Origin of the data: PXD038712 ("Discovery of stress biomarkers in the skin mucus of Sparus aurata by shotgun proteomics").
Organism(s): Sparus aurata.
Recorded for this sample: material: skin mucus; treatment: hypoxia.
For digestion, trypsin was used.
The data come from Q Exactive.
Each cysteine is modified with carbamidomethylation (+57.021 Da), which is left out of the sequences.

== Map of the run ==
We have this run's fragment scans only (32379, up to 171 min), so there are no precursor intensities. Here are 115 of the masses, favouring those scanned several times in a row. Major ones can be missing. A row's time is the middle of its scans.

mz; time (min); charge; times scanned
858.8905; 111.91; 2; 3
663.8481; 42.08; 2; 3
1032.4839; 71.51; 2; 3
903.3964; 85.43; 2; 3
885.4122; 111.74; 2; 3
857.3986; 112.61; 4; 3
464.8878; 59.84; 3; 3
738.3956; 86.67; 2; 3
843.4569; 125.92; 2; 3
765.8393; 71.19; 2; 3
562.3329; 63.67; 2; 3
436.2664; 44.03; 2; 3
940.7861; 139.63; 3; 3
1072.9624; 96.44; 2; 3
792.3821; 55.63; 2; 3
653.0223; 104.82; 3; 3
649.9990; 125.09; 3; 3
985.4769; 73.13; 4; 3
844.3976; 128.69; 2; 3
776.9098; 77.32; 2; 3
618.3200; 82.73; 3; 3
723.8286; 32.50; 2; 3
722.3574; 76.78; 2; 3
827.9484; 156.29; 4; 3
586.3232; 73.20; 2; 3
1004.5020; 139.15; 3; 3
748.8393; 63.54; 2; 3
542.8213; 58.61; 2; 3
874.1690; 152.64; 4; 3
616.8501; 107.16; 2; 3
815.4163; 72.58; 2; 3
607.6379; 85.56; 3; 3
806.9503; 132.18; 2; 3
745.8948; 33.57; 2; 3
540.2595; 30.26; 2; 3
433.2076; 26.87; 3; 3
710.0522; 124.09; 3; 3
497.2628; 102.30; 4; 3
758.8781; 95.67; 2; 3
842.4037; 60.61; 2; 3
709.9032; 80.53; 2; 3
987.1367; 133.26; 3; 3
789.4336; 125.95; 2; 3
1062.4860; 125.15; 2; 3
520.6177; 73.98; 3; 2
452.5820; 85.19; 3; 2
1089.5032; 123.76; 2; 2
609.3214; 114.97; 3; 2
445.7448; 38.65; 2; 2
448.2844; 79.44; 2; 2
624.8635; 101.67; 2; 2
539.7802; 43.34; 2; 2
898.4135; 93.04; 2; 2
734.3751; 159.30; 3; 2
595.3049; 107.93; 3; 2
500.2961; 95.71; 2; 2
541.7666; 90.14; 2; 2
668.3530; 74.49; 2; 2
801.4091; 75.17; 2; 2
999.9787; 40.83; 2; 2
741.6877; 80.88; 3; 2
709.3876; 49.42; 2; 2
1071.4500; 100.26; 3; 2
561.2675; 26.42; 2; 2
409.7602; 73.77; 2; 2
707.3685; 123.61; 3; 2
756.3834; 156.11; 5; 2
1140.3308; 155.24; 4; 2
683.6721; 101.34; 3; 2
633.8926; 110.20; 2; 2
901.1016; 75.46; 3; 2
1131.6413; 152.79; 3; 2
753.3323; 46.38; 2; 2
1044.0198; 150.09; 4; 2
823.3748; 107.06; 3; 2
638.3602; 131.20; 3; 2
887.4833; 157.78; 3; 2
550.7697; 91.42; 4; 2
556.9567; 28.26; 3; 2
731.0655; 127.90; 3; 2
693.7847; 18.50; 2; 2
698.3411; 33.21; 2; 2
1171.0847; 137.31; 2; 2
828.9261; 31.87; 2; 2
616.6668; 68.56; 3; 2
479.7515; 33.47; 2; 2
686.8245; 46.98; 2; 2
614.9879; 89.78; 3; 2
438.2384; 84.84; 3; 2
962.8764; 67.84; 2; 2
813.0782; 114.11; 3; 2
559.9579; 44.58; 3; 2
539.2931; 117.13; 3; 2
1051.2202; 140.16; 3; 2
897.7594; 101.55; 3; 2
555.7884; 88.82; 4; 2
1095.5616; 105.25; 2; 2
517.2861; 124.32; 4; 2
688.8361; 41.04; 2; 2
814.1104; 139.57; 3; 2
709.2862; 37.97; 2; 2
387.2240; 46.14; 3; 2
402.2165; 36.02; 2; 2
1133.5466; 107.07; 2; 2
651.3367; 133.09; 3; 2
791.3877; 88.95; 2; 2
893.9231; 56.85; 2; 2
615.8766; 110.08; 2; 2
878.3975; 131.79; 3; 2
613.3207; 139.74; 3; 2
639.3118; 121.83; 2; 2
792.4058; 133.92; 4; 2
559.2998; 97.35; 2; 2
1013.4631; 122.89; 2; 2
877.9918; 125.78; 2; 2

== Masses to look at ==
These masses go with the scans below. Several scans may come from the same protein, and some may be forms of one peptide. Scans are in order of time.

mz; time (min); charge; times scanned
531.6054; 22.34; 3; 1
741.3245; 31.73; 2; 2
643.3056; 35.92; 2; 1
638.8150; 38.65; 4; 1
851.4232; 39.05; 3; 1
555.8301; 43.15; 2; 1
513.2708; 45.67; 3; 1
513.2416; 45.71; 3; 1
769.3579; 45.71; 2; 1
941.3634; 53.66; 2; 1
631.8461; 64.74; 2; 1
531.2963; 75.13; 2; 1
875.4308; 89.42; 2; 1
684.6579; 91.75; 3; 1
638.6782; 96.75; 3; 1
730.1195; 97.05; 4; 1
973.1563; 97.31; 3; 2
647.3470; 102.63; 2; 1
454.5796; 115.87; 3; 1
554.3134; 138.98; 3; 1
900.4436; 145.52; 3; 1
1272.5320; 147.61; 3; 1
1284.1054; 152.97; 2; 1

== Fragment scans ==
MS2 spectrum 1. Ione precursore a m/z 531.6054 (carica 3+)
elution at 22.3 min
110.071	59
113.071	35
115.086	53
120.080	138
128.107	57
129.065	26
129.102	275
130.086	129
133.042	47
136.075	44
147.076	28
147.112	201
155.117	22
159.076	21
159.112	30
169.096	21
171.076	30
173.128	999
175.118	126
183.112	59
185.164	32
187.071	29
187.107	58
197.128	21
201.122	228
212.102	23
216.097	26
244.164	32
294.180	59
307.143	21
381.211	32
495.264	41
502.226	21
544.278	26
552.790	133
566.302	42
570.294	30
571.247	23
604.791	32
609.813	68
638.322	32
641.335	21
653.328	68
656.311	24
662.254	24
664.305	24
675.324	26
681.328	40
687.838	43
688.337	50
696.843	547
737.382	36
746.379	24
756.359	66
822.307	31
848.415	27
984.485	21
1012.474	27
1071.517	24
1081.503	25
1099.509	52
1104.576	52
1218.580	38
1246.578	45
Suggested sequence: TVSSNPNRPASTSFK
Confidence: 0.99
Protein: Trichohyalin-like (LOC115581325, A0A671U6P6)
Ions assigned: 147.112 y1, 294.180 y2, 381.211 y3, 737.382 y7, 1104.576 y10, 552.790 y10++, 609.813 y11++, 653.328 y12++, 696.843 y13++, 746.379 y14++, 201.122 b2, 129.102 y1-H2O, 130.086 y1-NH3, 495.264 y9-H2O++, 544.278 y10-NH3++, 687.838 y13-H2O++, 688.337 y13-NH3++, 183.112 b2-H2O, 173.128 a2, 159.076 internal AS, 159.112 internal VS-CO, 169.096 internal PA, 187.107 internal VS, 212.102 internal NP, 120.080 imm F

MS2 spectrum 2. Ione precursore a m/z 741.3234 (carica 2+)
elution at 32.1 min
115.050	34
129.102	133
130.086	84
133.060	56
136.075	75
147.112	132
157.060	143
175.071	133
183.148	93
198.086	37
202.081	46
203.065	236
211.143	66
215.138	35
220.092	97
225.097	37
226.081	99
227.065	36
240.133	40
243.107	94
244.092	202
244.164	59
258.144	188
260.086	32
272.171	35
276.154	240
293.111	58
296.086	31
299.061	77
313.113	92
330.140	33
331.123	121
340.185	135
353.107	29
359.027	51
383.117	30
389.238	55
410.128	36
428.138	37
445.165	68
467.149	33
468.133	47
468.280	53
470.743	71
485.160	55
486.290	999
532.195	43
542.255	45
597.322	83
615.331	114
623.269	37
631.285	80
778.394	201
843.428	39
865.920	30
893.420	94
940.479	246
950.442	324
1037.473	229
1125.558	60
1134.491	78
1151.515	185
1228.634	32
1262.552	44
Suggested sequence: SDQNSGDYEPIEK
Confidence: 0.99
Protein: Mucin-2-like (A0A671WQB2)
Ions assigned: 147.112 y1, 276.154 y2, 389.238 y3, 486.290 y4, 615.331 y5, 778.394 y6, 893.420 y7, 950.442 y8, 1037.473 y9, 1151.515 y10, 203.065 b2, 331.123 b3, 445.165 b4, 532.195 b5, 129.102 y1-H2O, 130.086 y1-NH3, 258.144 y2-H2O, 468.280 y4-H2O, 597.322 y5-H2O, 1134.491 y10-NH3, 1262.552 y11-NH3, 631.285 y11-H2O++, 313.113 b3-H2O, 428.138 b4-NH3, 175.071 a2, 183.148 internal PI-CO, 202.081 internal NS, 211.143 internal PI, 243.107 internal QN, 244.092 internal DQ, 260.086 internal SGD, 293.111 internal YE, 330.140 internal QNS, 340.185 internal EPI, 136.075 imm Y

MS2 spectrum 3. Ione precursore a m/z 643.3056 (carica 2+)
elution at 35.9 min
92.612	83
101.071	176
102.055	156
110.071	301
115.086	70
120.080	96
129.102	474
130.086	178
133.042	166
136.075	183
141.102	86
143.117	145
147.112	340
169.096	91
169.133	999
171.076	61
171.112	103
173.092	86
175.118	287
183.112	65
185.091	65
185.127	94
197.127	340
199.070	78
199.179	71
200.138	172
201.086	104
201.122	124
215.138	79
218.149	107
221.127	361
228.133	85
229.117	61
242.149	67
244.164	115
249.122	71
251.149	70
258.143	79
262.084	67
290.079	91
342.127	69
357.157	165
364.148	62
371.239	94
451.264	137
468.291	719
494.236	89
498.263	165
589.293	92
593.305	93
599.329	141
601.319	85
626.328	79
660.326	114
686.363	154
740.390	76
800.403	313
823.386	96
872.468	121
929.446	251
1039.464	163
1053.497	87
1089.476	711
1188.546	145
Suggested sequence: PVCENSMPPVR
Confidence: 0.99
Protein: Mucin-2-like (A0A671WQB2)
Ions assigned: 175.118 y1, 371.239 y3, 468.291 y4, 599.329 y5, 686.363 y6, 800.403 y7, 929.446 y8, 1089.476 y9, 1188.546 y10, 197.127 b2, 357.157 b3, 451.264 y4-NH3, 169.133 a2, 262.084 internal CE-CO, 290.079 internal CE, 102.055 imm E, 133.042 imm C(cam)

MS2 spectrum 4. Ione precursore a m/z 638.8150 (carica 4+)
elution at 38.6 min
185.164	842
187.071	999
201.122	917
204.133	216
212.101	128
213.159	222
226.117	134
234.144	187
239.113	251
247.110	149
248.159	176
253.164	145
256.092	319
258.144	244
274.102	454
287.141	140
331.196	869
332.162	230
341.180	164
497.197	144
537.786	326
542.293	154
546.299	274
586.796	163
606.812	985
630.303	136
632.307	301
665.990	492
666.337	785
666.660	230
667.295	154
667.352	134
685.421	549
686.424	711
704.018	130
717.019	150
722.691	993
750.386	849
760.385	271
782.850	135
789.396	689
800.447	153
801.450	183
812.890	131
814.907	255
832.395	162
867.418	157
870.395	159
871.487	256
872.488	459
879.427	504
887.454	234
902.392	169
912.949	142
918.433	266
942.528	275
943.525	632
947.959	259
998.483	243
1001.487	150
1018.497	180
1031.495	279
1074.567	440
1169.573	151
Suggested sequence: GESLGITHEEPAPHRPTSNPNPSK
Confidence: 0.99
Protein: Cysteine and glycine-rich protein 1 (CSRP1, A0A671WEY6)
Ions assigned: 234.144 y2, 331.196 y3, 542.293 y5, 666.337 y12++, 750.386 y14++, 814.907 y15++, 879.427 y16++, 947.959 y17++, 632.307 y17+++, 998.483 y18++, 665.990 y18+++, 722.691 y20+++, 760.385 y21+++, 789.396 y22+++, 187.071 b2, 274.102 b3, 256.092 b3-H2O, 212.101 internal NP, 239.113 internal TH, 258.144 internal SLG, 497.197 internal THEE
Likely co-fragmented peptide: SLMAADPEIAKK, 2+, precursor 637.35. Ions: 201.122 b2, 332.162 b3, 685.421 y6, 800.447 y7, 871.487 y8

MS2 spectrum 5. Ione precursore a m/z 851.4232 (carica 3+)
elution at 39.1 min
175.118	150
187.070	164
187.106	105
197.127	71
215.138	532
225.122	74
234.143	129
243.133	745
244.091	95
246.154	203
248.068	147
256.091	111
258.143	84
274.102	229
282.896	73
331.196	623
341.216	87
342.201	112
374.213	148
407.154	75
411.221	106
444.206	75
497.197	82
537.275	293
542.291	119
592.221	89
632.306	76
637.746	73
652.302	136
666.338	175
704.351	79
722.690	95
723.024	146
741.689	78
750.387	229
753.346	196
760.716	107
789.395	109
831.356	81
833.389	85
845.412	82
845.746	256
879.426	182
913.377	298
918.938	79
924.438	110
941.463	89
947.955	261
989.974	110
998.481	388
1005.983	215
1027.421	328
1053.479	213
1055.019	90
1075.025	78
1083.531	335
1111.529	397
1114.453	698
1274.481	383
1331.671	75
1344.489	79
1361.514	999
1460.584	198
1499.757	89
The same neutral mass as scan 4, at another charge and at about the same time. Recurring here: scan 4's y3, y5, y12++, y14++, y16++, y17++, y18++ and y22+++.
Suggested sequence: GESLGITHEEPAPHRPTSNPNPSK
Confidence: 0.99
Protein: Cysteine and glycine-rich protein 1 (CSRP1, A0A671WEY6)
Ions assigned: 234.143 y2, 331.196 y3, 542.291 y5, 941.463 y9, 1331.671 y12, 666.338 y12++, 1499.757 y14, 750.387 y14++, 879.426 y16++, 947.955 y17++, 998.481 y18++, 1055.019 y19++, 1083.531 y20++, 789.395 y22+++, 187.070 b2, 274.102 b3, 444.206 b5, 924.438 b9, 1053.479 b10, 1005.983 b19++, 1111.529 b21++, 989.974 y18-NH3++, 1075.025 y20-NH3++, 256.091 b3-H2O, 845.412 parent-H2O+++, 845.746 parent-NH3+++, 258.143 internal SLG, 497.197 internal THEE
Likely co-fragmented peptide: ELVSCSNCTDYQAR, 2+, precursor 851.86. Ions: 175.118 y1, 243.133 b2, 246.154 y2, 342.201 b3, 374.213 y3, 537.275 y4, 652.302 y5, 753.346 y6, 913.377 y7, 1027.421 y8, 1114.453 y9, 1274.481 y10, 1361.514 y11, 1460.584 y12

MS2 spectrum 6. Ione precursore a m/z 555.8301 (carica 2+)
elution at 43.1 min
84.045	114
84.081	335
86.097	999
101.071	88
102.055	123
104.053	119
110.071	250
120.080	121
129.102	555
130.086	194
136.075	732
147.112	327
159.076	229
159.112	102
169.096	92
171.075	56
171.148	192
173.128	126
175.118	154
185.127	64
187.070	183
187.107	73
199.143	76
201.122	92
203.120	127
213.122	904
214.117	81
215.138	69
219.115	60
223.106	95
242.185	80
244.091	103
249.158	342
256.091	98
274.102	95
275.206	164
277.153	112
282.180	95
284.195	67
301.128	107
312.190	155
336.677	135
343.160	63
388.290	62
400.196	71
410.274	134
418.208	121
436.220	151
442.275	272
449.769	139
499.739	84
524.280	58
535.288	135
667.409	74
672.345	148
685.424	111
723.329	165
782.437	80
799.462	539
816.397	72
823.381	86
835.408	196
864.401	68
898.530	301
Suggested sequence: [Acetyl]-AVVNEPALKK
Confidence: 0.99
Protein: Tumor susceptibility 101a (tsg101a, A0A671Y0A4)
Ions assigned: 147.112 y1, 275.206 y2, 388.290 y3, 685.424 y6, 799.462 y7, 898.530 y8, 449.769 y8++, 213.122 b2, 312.190 b3, 129.102 y1-H2O, 130.086 y1-NH3, 667.409 y6-H2O, 782.437 y7-NH3, 185.127 a2, 284.195 a3, 282.180 internal PAL, 343.160 internal VNE, 410.274 internal PALK, 84.045 imm E-H2O, 84.081 imm K-NH3, 86.097 imm L/I, 102.055 imm E

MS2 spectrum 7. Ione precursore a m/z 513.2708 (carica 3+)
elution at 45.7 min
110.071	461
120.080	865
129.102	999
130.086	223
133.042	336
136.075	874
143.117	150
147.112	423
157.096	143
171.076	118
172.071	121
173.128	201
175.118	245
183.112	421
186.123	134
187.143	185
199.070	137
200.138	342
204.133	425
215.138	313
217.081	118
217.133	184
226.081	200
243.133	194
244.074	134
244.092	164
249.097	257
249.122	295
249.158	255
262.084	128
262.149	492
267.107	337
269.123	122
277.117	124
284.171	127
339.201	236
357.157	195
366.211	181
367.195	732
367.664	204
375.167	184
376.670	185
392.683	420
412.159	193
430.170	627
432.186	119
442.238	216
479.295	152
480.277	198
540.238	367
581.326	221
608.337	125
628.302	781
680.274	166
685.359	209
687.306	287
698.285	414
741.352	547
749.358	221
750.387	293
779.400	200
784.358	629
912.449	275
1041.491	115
Suggested sequence: QVGVLEGNLGETGHK
Confidence: 0.90
Protein: Keratin, type 1, gene c5 (krt1-c5, A0A671YCE0) (or a close relative)
Ions assigned: 147.112 y1, 284.171 y2, 442.238 y4, 628.302 y6, 912.449 y9, 1041.491 y10, 129.102 y1-H2O, 130.086 y1-NH3, 366.211 b4-H2O, 367.195 b4-NH3, 479.295 b5-H2O, 480.277 b5-NH3, 608.337 b6-H2O, 779.400 b8-H2O, 200.138 a2, 110.071 imm H
Likely co-fragmented peptide: EHYPNGVCTIYGK, 3+, precursor 513.24. Ions: 204.133 y2, 267.107 b2, 430.170 b3, 581.326 y5, 698.285 b6, 741.352 y6

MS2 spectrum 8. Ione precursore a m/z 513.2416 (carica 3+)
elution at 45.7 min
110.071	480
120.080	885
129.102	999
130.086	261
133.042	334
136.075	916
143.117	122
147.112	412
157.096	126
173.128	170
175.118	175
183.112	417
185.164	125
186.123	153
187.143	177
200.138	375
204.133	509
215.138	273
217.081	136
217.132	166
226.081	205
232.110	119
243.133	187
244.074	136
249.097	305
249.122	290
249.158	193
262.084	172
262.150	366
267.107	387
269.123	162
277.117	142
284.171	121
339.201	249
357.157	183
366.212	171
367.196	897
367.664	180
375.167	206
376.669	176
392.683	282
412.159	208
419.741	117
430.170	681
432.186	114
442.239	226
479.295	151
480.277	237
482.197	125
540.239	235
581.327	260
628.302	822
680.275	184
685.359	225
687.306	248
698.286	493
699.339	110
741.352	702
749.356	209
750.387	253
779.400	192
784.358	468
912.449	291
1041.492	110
Suggested sequence: EHYPNGVCTIYGK
Confidence: 0.99
Protein: F-actin-capping protein subunit alpha (CAPZA2, A0A671V8Q1)
Ions assigned: 147.112 y1, 204.133 y2, 367.196 y3, 480.277 y4, 581.327 y5, 741.352 y6, 267.107 b2, 430.170 b3, 698.286 b6, 129.102 y1-H2O, 130.086 y1-NH3, 186.123 y2-H2O, 249.097 b2-H2O, 412.159 b3-H2O, 680.275 b6-H2O, 269.123 internal PNG, 375.167 internal YPN, 432.186 internal YPNG, 110.071 imm H, 133.042 imm C(cam), 136.075 imm Y
Likely co-fragmented peptide: QVGVLEGNLGETGHK, 3+, precursor 513.27. Ions: 284.171 y2, 442.239 y4, 628.302 y6, 912.449 y9, 1041.492 y10

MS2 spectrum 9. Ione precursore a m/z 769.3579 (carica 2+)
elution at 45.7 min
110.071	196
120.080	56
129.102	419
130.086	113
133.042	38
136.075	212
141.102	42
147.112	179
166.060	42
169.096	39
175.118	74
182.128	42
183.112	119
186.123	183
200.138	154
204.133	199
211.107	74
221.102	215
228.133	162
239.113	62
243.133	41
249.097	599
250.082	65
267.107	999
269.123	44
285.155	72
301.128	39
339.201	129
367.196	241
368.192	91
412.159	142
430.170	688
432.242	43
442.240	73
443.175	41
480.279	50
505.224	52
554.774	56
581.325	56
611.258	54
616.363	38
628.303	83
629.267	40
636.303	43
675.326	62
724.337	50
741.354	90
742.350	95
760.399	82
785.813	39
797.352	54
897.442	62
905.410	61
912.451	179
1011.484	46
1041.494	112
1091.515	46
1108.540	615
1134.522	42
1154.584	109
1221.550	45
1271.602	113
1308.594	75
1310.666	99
The same neutral mass as scan 8, in a different charge state and at about the same time. The peaks in common include that scan's b2, b3, y1, y2, y3, y4, y5 and y6.
Suggested sequence: EHYPNGVCTIYGK
Confidence: 0.99
Protein: F-actin-capping protein subunit alpha (CAPZA2, A0A671V8Q1)
Ions assigned: 147.112 y1, 204.133 y2, 367.196 y3, 480.279 y4, 581.325 y5, 741.354 y6, 897.442 y8, 1011.484 y9, 1108.540 y10, 554.774 y10++, 1271.602 y11, 636.303 y11++, 267.107 b2, 430.170 b3, 797.352 b7, 129.102 y1-H2O, 130.086 y1-NH3, 186.123 y2-H2O, 1091.515 y10-NH3, 249.097 b2-H2O, 412.159 b3-H2O, 239.113 a2, 269.123 internal PNG, 301.128 internal HY, 368.192 internal PNGV, 629.267 internal PNGVCT, 110.071 imm H, 133.042 imm C(cam), 136.075 imm Y

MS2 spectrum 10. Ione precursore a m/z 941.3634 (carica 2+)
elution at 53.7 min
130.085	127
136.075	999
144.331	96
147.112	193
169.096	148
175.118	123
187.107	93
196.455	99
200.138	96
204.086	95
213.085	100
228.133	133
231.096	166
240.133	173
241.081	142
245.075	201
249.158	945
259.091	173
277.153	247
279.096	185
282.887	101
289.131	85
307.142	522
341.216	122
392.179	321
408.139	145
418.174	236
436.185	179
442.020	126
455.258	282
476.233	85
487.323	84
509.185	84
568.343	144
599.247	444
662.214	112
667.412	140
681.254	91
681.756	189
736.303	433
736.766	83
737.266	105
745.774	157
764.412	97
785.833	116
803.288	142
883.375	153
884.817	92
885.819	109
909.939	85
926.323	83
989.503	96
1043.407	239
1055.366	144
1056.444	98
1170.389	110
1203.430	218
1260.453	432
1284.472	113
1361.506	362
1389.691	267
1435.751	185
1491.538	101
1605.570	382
Suggested sequence: IYDETGCCFHYECK
Confidence: 0.99
Protein: Mucin-2-like (A0A671WQB2)
Ions assigned: 147.112 y1, 307.142 y2, 436.185 y3, 599.247 y4, 736.303 y5, 883.375 y6, 1043.407 y7, 1203.430 y8, 1260.453 y9, 1361.506 y10, 681.254 y10++, 745.774 y11++, 1605.570 y12, 803.288 y12++, 884.817 y13++, 277.153 b2, 392.179 b3, 130.085 y1-NH3, 289.131 y2-H2O, 418.174 y3-H2O, 736.766 y11-H2O++, 737.266 y11-NH3++, 249.158 a2, 213.085 internal ET-H2O, 231.096 internal ET, 245.075 internal DE, 279.096 internal YD, 408.139 internal YDE, 509.185 internal YDET, 136.075 imm Y

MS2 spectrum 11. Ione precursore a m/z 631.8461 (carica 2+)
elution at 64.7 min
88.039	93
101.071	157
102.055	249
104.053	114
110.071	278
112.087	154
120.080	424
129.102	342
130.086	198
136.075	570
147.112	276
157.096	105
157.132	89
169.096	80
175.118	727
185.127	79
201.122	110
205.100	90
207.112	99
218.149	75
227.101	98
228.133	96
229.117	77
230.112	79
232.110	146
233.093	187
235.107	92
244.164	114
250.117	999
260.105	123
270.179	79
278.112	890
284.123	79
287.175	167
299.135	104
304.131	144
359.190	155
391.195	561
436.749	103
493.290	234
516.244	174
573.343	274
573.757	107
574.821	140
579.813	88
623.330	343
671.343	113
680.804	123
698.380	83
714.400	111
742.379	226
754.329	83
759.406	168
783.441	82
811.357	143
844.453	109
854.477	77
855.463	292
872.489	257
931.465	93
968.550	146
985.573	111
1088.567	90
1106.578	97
Suggested sequence: NYILADELRR
Confidence: 0.99
Protein: Actinin, alpha 1 (ACTN1, A0A671YEA6)
Ions assigned: 175.118 y1, 573.343 y4, 759.406 y6, 872.489 y7, 436.749 y7++, 985.573 y8, 493.290 y8++, 574.821 y9++, 278.112 b2, 391.195 b3, 1088.567 b9, 671.343 y5-NH3, 742.379 y6-NH3, 854.477 y7-H2O, 855.463 y7-NH3, 968.550 y8-NH3, 260.105 b2-H2O, 250.117 a2, 623.330 parent-NH3++, 157.132 internal LA-CO, 185.127 internal LA, 88.039 imm D, 102.055 imm E, 112.087 imm R-NH3, 136.075 imm Y

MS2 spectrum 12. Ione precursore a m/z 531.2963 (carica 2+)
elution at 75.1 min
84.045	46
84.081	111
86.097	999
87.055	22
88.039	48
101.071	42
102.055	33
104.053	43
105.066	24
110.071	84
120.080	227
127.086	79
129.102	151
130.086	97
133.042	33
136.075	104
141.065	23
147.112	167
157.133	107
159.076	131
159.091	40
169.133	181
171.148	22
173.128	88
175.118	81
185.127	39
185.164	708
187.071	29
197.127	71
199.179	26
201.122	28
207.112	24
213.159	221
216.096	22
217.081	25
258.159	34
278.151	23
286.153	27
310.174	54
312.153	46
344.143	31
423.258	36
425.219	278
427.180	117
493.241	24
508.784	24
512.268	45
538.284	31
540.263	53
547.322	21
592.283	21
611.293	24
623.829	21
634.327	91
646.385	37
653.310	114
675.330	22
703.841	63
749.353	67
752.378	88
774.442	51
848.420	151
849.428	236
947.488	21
Suggested sequence: VIPVDDLYK
Confidence: 0.99
Protein: Mucin-2-like (A0A671WQB2)
Ions assigned: 147.112 y1, 310.174 y2, 423.258 y3, 538.284 y4, 653.310 y5, 752.378 y6, 849.428 y7, 425.219 y7++, 213.159 b2, 129.102 y1-H2O, 130.086 y1-NH3, 185.164 a2, 169.133 internal PV-CO, 197.127 internal PV, 312.153 internal PVD, 344.143 internal DDL, 427.180 internal PVDD, 540.263 internal PVDDL, 84.081 imm K-NH3, 86.097 imm L/I, 88.039 imm D, 136.075 imm Y

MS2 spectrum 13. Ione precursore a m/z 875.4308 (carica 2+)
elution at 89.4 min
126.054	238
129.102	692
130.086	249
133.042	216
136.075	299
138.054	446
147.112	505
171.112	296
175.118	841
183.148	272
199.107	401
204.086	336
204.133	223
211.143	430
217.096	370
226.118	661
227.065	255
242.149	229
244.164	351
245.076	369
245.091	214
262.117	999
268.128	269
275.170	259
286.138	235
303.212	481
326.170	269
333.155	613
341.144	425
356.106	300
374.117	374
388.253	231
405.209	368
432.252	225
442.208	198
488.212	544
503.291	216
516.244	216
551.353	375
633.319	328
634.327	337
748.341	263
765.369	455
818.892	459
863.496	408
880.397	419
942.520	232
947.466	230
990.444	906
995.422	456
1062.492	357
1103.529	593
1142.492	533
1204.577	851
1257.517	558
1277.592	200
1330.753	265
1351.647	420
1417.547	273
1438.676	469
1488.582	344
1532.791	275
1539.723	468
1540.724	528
Suggested sequence: IPTSFTLNQDEVTER
Confidence: 0.90
Protein: Autophagy protein 5 (ATG5, A0A671VL00)
Ions assigned: 175.118 y1, 405.209 y3, 633.319 y5, 748.341 y6, 990.444 y8, 1103.529 y9, 1204.577 y10, 1351.647 y11, 1438.676 y12, 1539.723 y13, 818.892 y14++, 211.143 b2, 183.148 a2, 268.128 internal PTS-H2O, 286.138 internal PTS, 1540.724 y13 isotope
Likely co-fragmented peptide: FNACDFDDMMAEKR, 2+, precursor 875.36. Ions: 262.117 b2, 303.212 y2, 333.155 b3, 432.252 y3, 503.291 y4, 634.327 y5, 765.369 y6, 880.397 y7, 995.422 y8, 1142.492 y9, 1257.517 y10, 1417.547 y11, 1488.582 y12

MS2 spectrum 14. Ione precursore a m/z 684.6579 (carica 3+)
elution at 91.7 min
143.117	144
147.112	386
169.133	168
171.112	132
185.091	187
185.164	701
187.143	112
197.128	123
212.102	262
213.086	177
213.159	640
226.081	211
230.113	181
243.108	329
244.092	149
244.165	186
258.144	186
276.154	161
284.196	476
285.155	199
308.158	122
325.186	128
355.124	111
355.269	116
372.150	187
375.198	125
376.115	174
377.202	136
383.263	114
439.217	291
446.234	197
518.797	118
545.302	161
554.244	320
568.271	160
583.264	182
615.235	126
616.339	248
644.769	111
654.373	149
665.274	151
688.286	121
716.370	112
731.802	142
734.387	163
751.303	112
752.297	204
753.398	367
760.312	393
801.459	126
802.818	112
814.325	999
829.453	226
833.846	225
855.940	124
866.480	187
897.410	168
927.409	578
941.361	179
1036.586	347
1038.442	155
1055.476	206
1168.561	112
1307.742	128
Suggested sequence: VLAVNQENEQLMEDYEK
Confidence: 0.99
Protein: Actinin, alpha 1 (ACTN1, A0A671YEA6)
Ions assigned: 147.112 y1, 276.154 y2, 439.217 y3, 554.244 y4, 814.325 y6, 927.409 y7, 1055.476 y8, 213.159 b2, 284.196 b3, 383.263 b4, 258.144 y2-H2O, 665.274 y5-H2O, 1038.442 y8-NH3, 185.164 a2, 355.269 a4, 285.155 internal AVN, 372.150 internal NQE, 376.115 internal MED
Likely co-fragmented peptide: QTIGNACGTIGLIHAVANNK, 3+, precursor 684.69. Ions: 230.113 b2, 375.198 y3, 446.234 y4, 545.302 y5, 616.339 y6, 753.398 y7, 866.480 y8, 1036.586 y10, 1307.742 y13

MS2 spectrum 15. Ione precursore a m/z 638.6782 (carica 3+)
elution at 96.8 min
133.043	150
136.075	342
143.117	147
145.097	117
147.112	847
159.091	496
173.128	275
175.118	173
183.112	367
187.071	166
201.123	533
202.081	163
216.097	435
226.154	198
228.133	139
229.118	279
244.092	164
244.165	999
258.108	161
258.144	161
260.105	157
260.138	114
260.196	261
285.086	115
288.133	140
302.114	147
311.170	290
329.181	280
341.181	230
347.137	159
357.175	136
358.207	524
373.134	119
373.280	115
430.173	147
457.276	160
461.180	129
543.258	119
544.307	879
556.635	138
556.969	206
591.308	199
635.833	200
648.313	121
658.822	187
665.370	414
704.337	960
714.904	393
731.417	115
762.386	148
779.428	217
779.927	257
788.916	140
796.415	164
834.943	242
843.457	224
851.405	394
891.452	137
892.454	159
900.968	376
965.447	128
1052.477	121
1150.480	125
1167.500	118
Suggested sequence: LDQEVTEVDRNIELLK
Confidence: 0.99
Protein: Tumor susceptibility 101a (tsg101a, A0A671Y0A4)
Ions assigned: 147.112 y1, 260.196 y2, 373.280 y3, 665.370 y11++, 714.904 y12++, 779.428 y13++, 843.457 y14++, 900.968 y15++, 229.118 b2, 357.175 b3, 834.943 y14-NH3++, 892.454 y15-NH3++, 201.123 a2, 329.181 a3, 373.134 internal DQE, 779.927 y13++ isotope
Likely co-fragmented peptide: ISQMTWDSNFCSVNPK, 3+, precursor 638.62. Ions: 244.165 y2, 358.207 y3, 457.276 y4, 544.307 y5, 704.337 y6, 851.405 y7, 965.447 y8, 1052.477 y9, 1167.500 y10

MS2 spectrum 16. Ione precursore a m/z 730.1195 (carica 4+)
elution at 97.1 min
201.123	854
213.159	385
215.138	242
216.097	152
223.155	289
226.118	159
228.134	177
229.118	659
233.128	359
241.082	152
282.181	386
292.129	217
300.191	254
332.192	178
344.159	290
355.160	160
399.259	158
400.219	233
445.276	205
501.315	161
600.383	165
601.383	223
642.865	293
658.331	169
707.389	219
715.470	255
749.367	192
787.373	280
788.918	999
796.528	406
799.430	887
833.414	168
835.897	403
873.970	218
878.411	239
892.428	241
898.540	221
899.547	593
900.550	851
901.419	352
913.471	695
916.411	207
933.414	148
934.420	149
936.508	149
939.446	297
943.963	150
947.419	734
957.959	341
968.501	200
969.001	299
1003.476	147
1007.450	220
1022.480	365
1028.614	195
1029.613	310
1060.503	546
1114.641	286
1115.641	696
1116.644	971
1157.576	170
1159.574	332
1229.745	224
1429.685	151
Suggested sequence: IVQTYHVNMAGTNPYTTINPQEINAK
Confidence: 0.90
Protein: Actinin, alpha 1 (ACTN1, A0A671YEA6)
Ions assigned: 332.192 y3, 445.276 y4, 799.430 y7, 400.219 y7++, 913.471 y8, 213.159 b2, 1157.576 b10, 658.331 b12++, 1429.685 b13, 201.123 y2-NH3

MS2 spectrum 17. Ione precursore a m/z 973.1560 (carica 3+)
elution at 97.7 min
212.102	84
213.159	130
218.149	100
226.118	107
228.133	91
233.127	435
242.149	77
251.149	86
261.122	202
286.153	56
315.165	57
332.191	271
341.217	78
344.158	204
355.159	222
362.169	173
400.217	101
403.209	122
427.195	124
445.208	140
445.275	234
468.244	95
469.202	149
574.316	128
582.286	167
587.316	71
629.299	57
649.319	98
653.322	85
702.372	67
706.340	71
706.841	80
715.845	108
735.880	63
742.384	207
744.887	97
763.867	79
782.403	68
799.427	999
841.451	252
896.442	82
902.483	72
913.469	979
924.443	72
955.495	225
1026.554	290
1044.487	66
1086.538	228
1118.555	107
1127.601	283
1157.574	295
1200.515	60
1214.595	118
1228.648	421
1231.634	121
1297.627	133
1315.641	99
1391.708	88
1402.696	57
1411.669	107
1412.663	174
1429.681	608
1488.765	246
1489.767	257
The same neutral mass as scan 16, in a different charge state. Shared peaks include scan 16's b2, b10, b13, y3, y4, y7, y7++ and y8.
Suggested sequence: IVQTYHVNMAGTNPYTTINPQEINAK
Confidence: 0.99
Protein: Actinin, alpha 1 (ACTN1, A0A671YEA6)
Ions assigned: 218.149 y2, 332.191 y3, 445.275 y4, 574.316 y5, 702.372 y6, 799.427 y7, 400.217 y7++, 913.469 y8, 1026.554 y9, 1127.601 y10, 1228.648 y11, 1391.708 y12, 1488.765 y13, 744.887 y13++, 213.159 b2, 341.217 b3, 742.384 b6, 841.451 b7, 955.495 b8, 1086.538 b9, 1157.574 b10, 1214.595 b11, 1315.641 b12, 1429.681 b13, 763.867 b14++, 315.165 y3-NH3, 782.403 y7-NH3, 896.442 y8-NH3, 735.880 y13-H2O++, 587.316 b5-H2O, 1297.627 b12-H2O, 649.319 b12-H2O++, 1411.669 b13-H2O, 1412.663 b13-NH3, 706.340 b13-H2O++, 212.102 internal NP, 226.118 internal PQ, 228.133 internal VQ, 233.127 internal PY-CO, 261.122 internal PY, 344.158 internal PYT-H2O, 355.159 internal PQE, 362.169 internal PYT, 468.244 internal PQEI, 469.202 internal NPQE, 582.286 internal PQEIN, 653.322 internal PQEINA, 706.841 b13-H2O++ isotope, 1489.767 y13 isotope

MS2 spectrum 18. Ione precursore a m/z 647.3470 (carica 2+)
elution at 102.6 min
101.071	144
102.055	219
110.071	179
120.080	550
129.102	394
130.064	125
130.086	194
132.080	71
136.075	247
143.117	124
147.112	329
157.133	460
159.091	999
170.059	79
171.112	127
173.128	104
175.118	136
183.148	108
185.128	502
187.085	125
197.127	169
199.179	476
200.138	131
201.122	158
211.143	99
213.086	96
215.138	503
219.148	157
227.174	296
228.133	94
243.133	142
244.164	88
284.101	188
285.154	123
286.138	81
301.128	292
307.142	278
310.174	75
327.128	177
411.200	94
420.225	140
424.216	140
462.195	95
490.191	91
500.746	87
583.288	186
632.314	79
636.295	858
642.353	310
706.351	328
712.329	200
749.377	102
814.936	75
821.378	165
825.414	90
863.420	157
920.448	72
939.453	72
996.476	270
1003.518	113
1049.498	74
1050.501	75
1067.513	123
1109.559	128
Suggested sequence: LALGNIEYLCK
Confidence: 0.99
Protein: Fas (tnfrsf6)-associated via death domain (fadd, A0A671UHS6)
Ions assigned: 147.112 y1, 307.142 y2, 420.225 y3, 583.288 y4, 712.329 y5, 825.414 y6, 939.453 y7, 996.476 y8, 1109.559 y9, 185.128 b2, 129.102 y1-H2O, 130.086 y1-NH3, 157.133 a2, 285.154 internal LGN, 102.055 imm E, 136.075 imm Y
Likely co-fragmented peptide: ELWNIPDNYK, 2+, precursor 646.32. Ions: 243.133 b2, 310.174 y2, 424.216 y3, 636.295 y5, 749.377 y6, 863.420 y7, 1049.498 y8

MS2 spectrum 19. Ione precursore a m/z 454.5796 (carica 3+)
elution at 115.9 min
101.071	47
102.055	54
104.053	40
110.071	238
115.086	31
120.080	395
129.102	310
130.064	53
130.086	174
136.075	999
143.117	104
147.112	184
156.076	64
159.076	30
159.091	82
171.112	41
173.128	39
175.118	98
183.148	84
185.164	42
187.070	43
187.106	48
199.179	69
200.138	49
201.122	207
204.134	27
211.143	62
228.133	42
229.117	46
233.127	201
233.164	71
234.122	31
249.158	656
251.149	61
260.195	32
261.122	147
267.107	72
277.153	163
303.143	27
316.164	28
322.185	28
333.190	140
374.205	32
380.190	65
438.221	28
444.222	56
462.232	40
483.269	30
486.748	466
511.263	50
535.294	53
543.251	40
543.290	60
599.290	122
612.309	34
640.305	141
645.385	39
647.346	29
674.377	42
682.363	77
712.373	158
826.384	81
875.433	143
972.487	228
Suggested sequence: IYLPYLHEWK
Confidence: 0.99
Protein: Tumor susceptibility 101a (tsg101a, A0A671Y0A4)
Ions assigned: 147.112 y1, 333.190 y2, 462.232 y3, 599.290 y4, 712.373 y5, 875.433 y6, 438.221 y6++, 972.487 y7, 486.748 y7++, 543.290 y8++, 277.153 b2, 129.102 y1-H2O, 130.086 y1-NH3, 316.164 y2-NH3, 444.222 y3-H2O, 249.158 a2, 183.148 internal LP-CO, 211.143 internal LP, 233.127 internal PY-CO, 251.149 internal LH, 261.122 internal PY, 267.107 internal HE, 374.205 internal YLP, 380.190 internal LHE, 511.263 internal PYLH, 543.251 internal YLHE, 640.305 internal PYLHE, 826.384 internal PYLHEW, 102.055 imm E, 110.071 imm H, 136.075 imm Y, 159.091 imm W

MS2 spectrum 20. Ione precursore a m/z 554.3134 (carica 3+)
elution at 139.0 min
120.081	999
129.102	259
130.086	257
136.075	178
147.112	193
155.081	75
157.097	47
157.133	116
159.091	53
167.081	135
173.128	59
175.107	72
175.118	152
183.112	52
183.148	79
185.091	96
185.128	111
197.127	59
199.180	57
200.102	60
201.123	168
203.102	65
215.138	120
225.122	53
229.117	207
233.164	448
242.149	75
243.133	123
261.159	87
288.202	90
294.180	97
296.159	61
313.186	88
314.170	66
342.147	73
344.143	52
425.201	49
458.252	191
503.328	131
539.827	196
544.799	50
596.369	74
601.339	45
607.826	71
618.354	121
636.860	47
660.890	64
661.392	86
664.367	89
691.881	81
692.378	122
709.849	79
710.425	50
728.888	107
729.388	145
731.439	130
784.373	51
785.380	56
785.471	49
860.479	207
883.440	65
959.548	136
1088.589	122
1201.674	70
Suggested sequence: FLQALEVELDSLRK
Confidence: 0.99
Protein: Keratin, type 1, gene c5 (krt1-c5, A0A671YCE0) (or a close relative)
Ions assigned: 147.112 y1, 503.328 y4, 618.354 y5, 731.439 y6, 860.479 y7, 959.548 y8, 1088.589 y9, 544.799 y9++, 1201.674 y10, 601.339 y10++, 636.860 y11++, 261.159 b2, 129.102 y1-H2O, 130.086 y1-NH3, 691.881 y12-H2O++, 692.378 y12-NH3++, 233.164 a2, 157.133 internal AL-CO, 173.128 internal SL-CO, 183.112 internal SL-H2O, 185.128 internal AL, 200.102 internal QA, 201.123 internal SL, 215.138 internal LE-CO, 225.122 internal LE-H2O, 229.117 internal EV, 242.149 internal LQ, 243.133 internal LE, 296.159 internal ALE-H2O, 313.186 internal LQA, 314.170 internal ALE, 120.081 imm F

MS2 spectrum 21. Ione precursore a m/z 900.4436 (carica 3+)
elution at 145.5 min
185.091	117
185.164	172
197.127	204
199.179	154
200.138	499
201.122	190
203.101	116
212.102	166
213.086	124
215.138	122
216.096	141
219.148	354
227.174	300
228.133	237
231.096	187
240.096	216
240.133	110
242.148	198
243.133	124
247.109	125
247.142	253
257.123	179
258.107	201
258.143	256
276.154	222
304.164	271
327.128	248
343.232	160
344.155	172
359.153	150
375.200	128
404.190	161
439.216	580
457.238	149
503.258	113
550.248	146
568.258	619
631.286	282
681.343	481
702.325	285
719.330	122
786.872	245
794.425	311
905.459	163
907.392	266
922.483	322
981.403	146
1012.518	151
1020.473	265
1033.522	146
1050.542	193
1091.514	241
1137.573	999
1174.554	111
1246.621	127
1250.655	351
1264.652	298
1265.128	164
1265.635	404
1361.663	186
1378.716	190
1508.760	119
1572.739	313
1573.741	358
Suggested sequence: VFGAQSEMGLATEQLSQQLLEYEK
Confidence: 0.99
Protein: DCC-interacting protein 13-beta (APPL2, A0A671YMC7)
Ions assigned: 276.154 y2, 439.216 y3, 568.258 y4, 681.343 y5, 794.425 y6, 922.483 y7, 1050.542 y8, 1137.573 y9, 1250.655 y10, 1378.716 y11, 247.142 b2, 304.164 b3, 375.200 b4, 503.258 b5, 719.330 b7, 907.392 b9, 1020.473 b10, 1091.514 b11, 258.143 y2-H2O, 550.248 y4-H2O, 905.459 y7-NH3, 1033.522 y8-NH3, 1174.554 b12-H2O, 219.148 a2, 199.179 internal LL-CO, 201.122 internal LS, 203.101 internal TE-CO, 213.086 internal TE-H2O, 215.138 internal LE-CO, 216.096 internal QS, 227.174 internal LL, 231.096 internal TE, 240.096 internal EQ-H2O, 242.148 internal QL, 243.133 internal LE, 257.123 internal QQ, 258.107 internal EQ, 344.155 internal SQQ, 359.153 internal TEQ, 404.190 internal FGAQ, 457.238 internal QLSQ

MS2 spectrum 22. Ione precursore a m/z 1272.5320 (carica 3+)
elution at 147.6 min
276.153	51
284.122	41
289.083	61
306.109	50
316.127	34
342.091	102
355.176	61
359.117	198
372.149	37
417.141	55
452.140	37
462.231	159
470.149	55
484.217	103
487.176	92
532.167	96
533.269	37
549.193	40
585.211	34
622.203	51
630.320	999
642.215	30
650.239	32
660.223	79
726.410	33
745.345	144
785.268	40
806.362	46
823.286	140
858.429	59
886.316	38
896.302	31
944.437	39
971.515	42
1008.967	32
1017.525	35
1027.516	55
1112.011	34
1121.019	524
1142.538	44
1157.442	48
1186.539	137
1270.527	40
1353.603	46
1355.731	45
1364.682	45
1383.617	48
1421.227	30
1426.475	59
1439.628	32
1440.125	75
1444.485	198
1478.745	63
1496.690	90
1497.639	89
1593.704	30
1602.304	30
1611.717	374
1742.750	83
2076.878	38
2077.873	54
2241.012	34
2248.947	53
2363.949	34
Suggested sequence: [Acetyl]-MDQDQYDGDGNYMPQEDDWDRDLLLDPAWEK
Confidence: 0.99
Protein: Actinin, alpha 1 (ACTN1, A0A671YEA6)
Ions assigned: 276.153 y2, 462.231 y3, 533.269 y4, 630.320 y5, 745.345 y6, 858.429 y7, 971.515 y8, 1355.731 y11, 2241.012 y18, 1121.019 y18++, 1186.539 y19++, 1353.603 y22++, 1439.628 y24++, 289.083 b2, 417.141 b3, 532.167 b4, 660.223 b5, 823.286 b6, 1444.485 b12, 1112.011 y18-H2O++, 642.215 b5-H2O, 1426.475 b12-H2O, 284.122 internal DPA, 316.127 internal WE, 355.176 internal PAW, 359.117 internal DQD, 372.149 internal QDQ, 484.217 internal PAWE, 487.176 internal DQDQ, 585.211 internal PQEDD, 1440.125 y24++ isotope

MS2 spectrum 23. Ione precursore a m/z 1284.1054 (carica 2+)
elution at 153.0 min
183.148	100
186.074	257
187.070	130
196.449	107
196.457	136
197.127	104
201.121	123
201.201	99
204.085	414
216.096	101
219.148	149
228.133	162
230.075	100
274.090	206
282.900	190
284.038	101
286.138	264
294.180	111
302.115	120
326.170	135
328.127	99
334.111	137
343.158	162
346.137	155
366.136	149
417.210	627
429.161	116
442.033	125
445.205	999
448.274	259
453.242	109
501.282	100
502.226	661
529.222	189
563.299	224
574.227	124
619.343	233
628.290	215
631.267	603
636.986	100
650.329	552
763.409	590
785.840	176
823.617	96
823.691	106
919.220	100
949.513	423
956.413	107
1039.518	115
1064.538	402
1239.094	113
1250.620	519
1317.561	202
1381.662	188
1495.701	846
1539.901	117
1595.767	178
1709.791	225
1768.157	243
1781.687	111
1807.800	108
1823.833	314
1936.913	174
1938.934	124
Suggested sequence: [Gln->pyro-Glu]-QSFVGEINDVNMWDSVLSDSTIK
Confidence: 0.99
Protein: Pentraxin family member (LOC115576426, A0A671X312)
Ions assigned: 448.274 y4, 563.299 y5, 650.329 y6, 763.409 y7, 949.513 y9, 1064.538 y10, 1250.620 y11, 1381.662 y12, 1495.701 y13, 1709.791 y15, 1823.833 y16, 1936.913 y17, 346.137 b3, 445.205 b4, 502.226 b5, 631.267 b6, 1317.561 b12, 328.127 b3-H2O, 417.210 a4, 187.070 internal GE, 201.121 internal LS, 228.133 internal IN, 230.075 internal ND, 286.138 internal VGE, 343.158 internal IND

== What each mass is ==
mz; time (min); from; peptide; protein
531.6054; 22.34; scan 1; TVSSNPNRPASTSFK; Trichohyalin-like (A0A671U6P6)
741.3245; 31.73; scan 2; SDQNSGDYEPIEK; Mucin-2-like (A0A671WQB2)
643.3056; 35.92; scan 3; PVCENSMPPVR; Mucin-2-like (A0A671WQB2)
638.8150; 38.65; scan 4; GESLGITHEEPAPHRPTSNPNPSK; CSRP1
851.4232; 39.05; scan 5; GESLGITHEEPAPHRPTSNPNPSK; CSRP1
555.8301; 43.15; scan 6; [Acetyl]-AVVNEPALKK; tsg101a
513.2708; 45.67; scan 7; QVGVLEGNLGETGHK; krt1-c5 (or a close relative)
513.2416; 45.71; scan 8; EHYPNGVCTIYGK; CAPZA2
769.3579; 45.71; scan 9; EHYPNGVCTIYGK; CAPZA2
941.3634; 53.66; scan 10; IYDETGCCFHYECK; Mucin-2-like (A0A671WQB2)
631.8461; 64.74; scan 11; NYILADELRR; ACTN1
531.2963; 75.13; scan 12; VIPVDDLYK; Mucin-2-like (A0A671WQB2)
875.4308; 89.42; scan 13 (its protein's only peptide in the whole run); IPTSFTLNQDEVTER; ATG5 (rests on one peptide)
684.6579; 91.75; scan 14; VLAVNQENEQLMEDYEK; ACTN1
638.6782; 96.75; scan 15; LDQEVTEVDRNIELLK; tsg101a
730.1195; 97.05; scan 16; IVQTYHVNMAGTNPYTTINPQEINAK; ACTN1
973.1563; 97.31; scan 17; IVQTYHVNMAGTNPYTTINPQEINAK; ACTN1
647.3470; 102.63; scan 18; LALGNIEYLCK; fadd
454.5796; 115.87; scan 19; IYLPYLHEWK; tsg101a
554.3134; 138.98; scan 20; FLQALEVELDSLRK; krt1-c5 (or a close relative)
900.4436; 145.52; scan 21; VFGAQSEMGLATEQLSQQLLEYEK; APPL2
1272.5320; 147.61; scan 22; [Acetyl]-MDQDQYDGDGNYMPQEDDWDRDLLLDPAWEK; ACTN1
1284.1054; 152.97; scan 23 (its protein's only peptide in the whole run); [Gln->pyro-Glu]-QSFVGEINDVNMWDSVLSDSTIK; Pentraxin family member (A0A671X312) (rests on one peptide)

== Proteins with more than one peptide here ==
- Scans 2, 3, 10 and 12: 4 peptides of Mucin-2-like (A0A671WQB2). These scans cover residues 267-279, 2194-2218 and 2438-2446 of its 2935 residues.
- Scans 6, 15 and 19: 3 peptides of Tumor susceptibility 101a (tsg101a, A0A671Y0A4). These scans cover residues 2-11, 110-119 and 277-292 of its 390 residues.
- Scans 7 and 20: 2 peptides of Keratin, type 1, gene c5 (krt1-c5, A0A671YCE0). These scans cover residues 292-320 of its 426 residues.
- Scans 11, 14, 16, 17 and 22: 4 peptides of Actinin, alpha 1 (ACTN1, A0A671YEA6). These scans cover residues 1-31, 265-281, 578-603 and 863-872 of its 914 residues.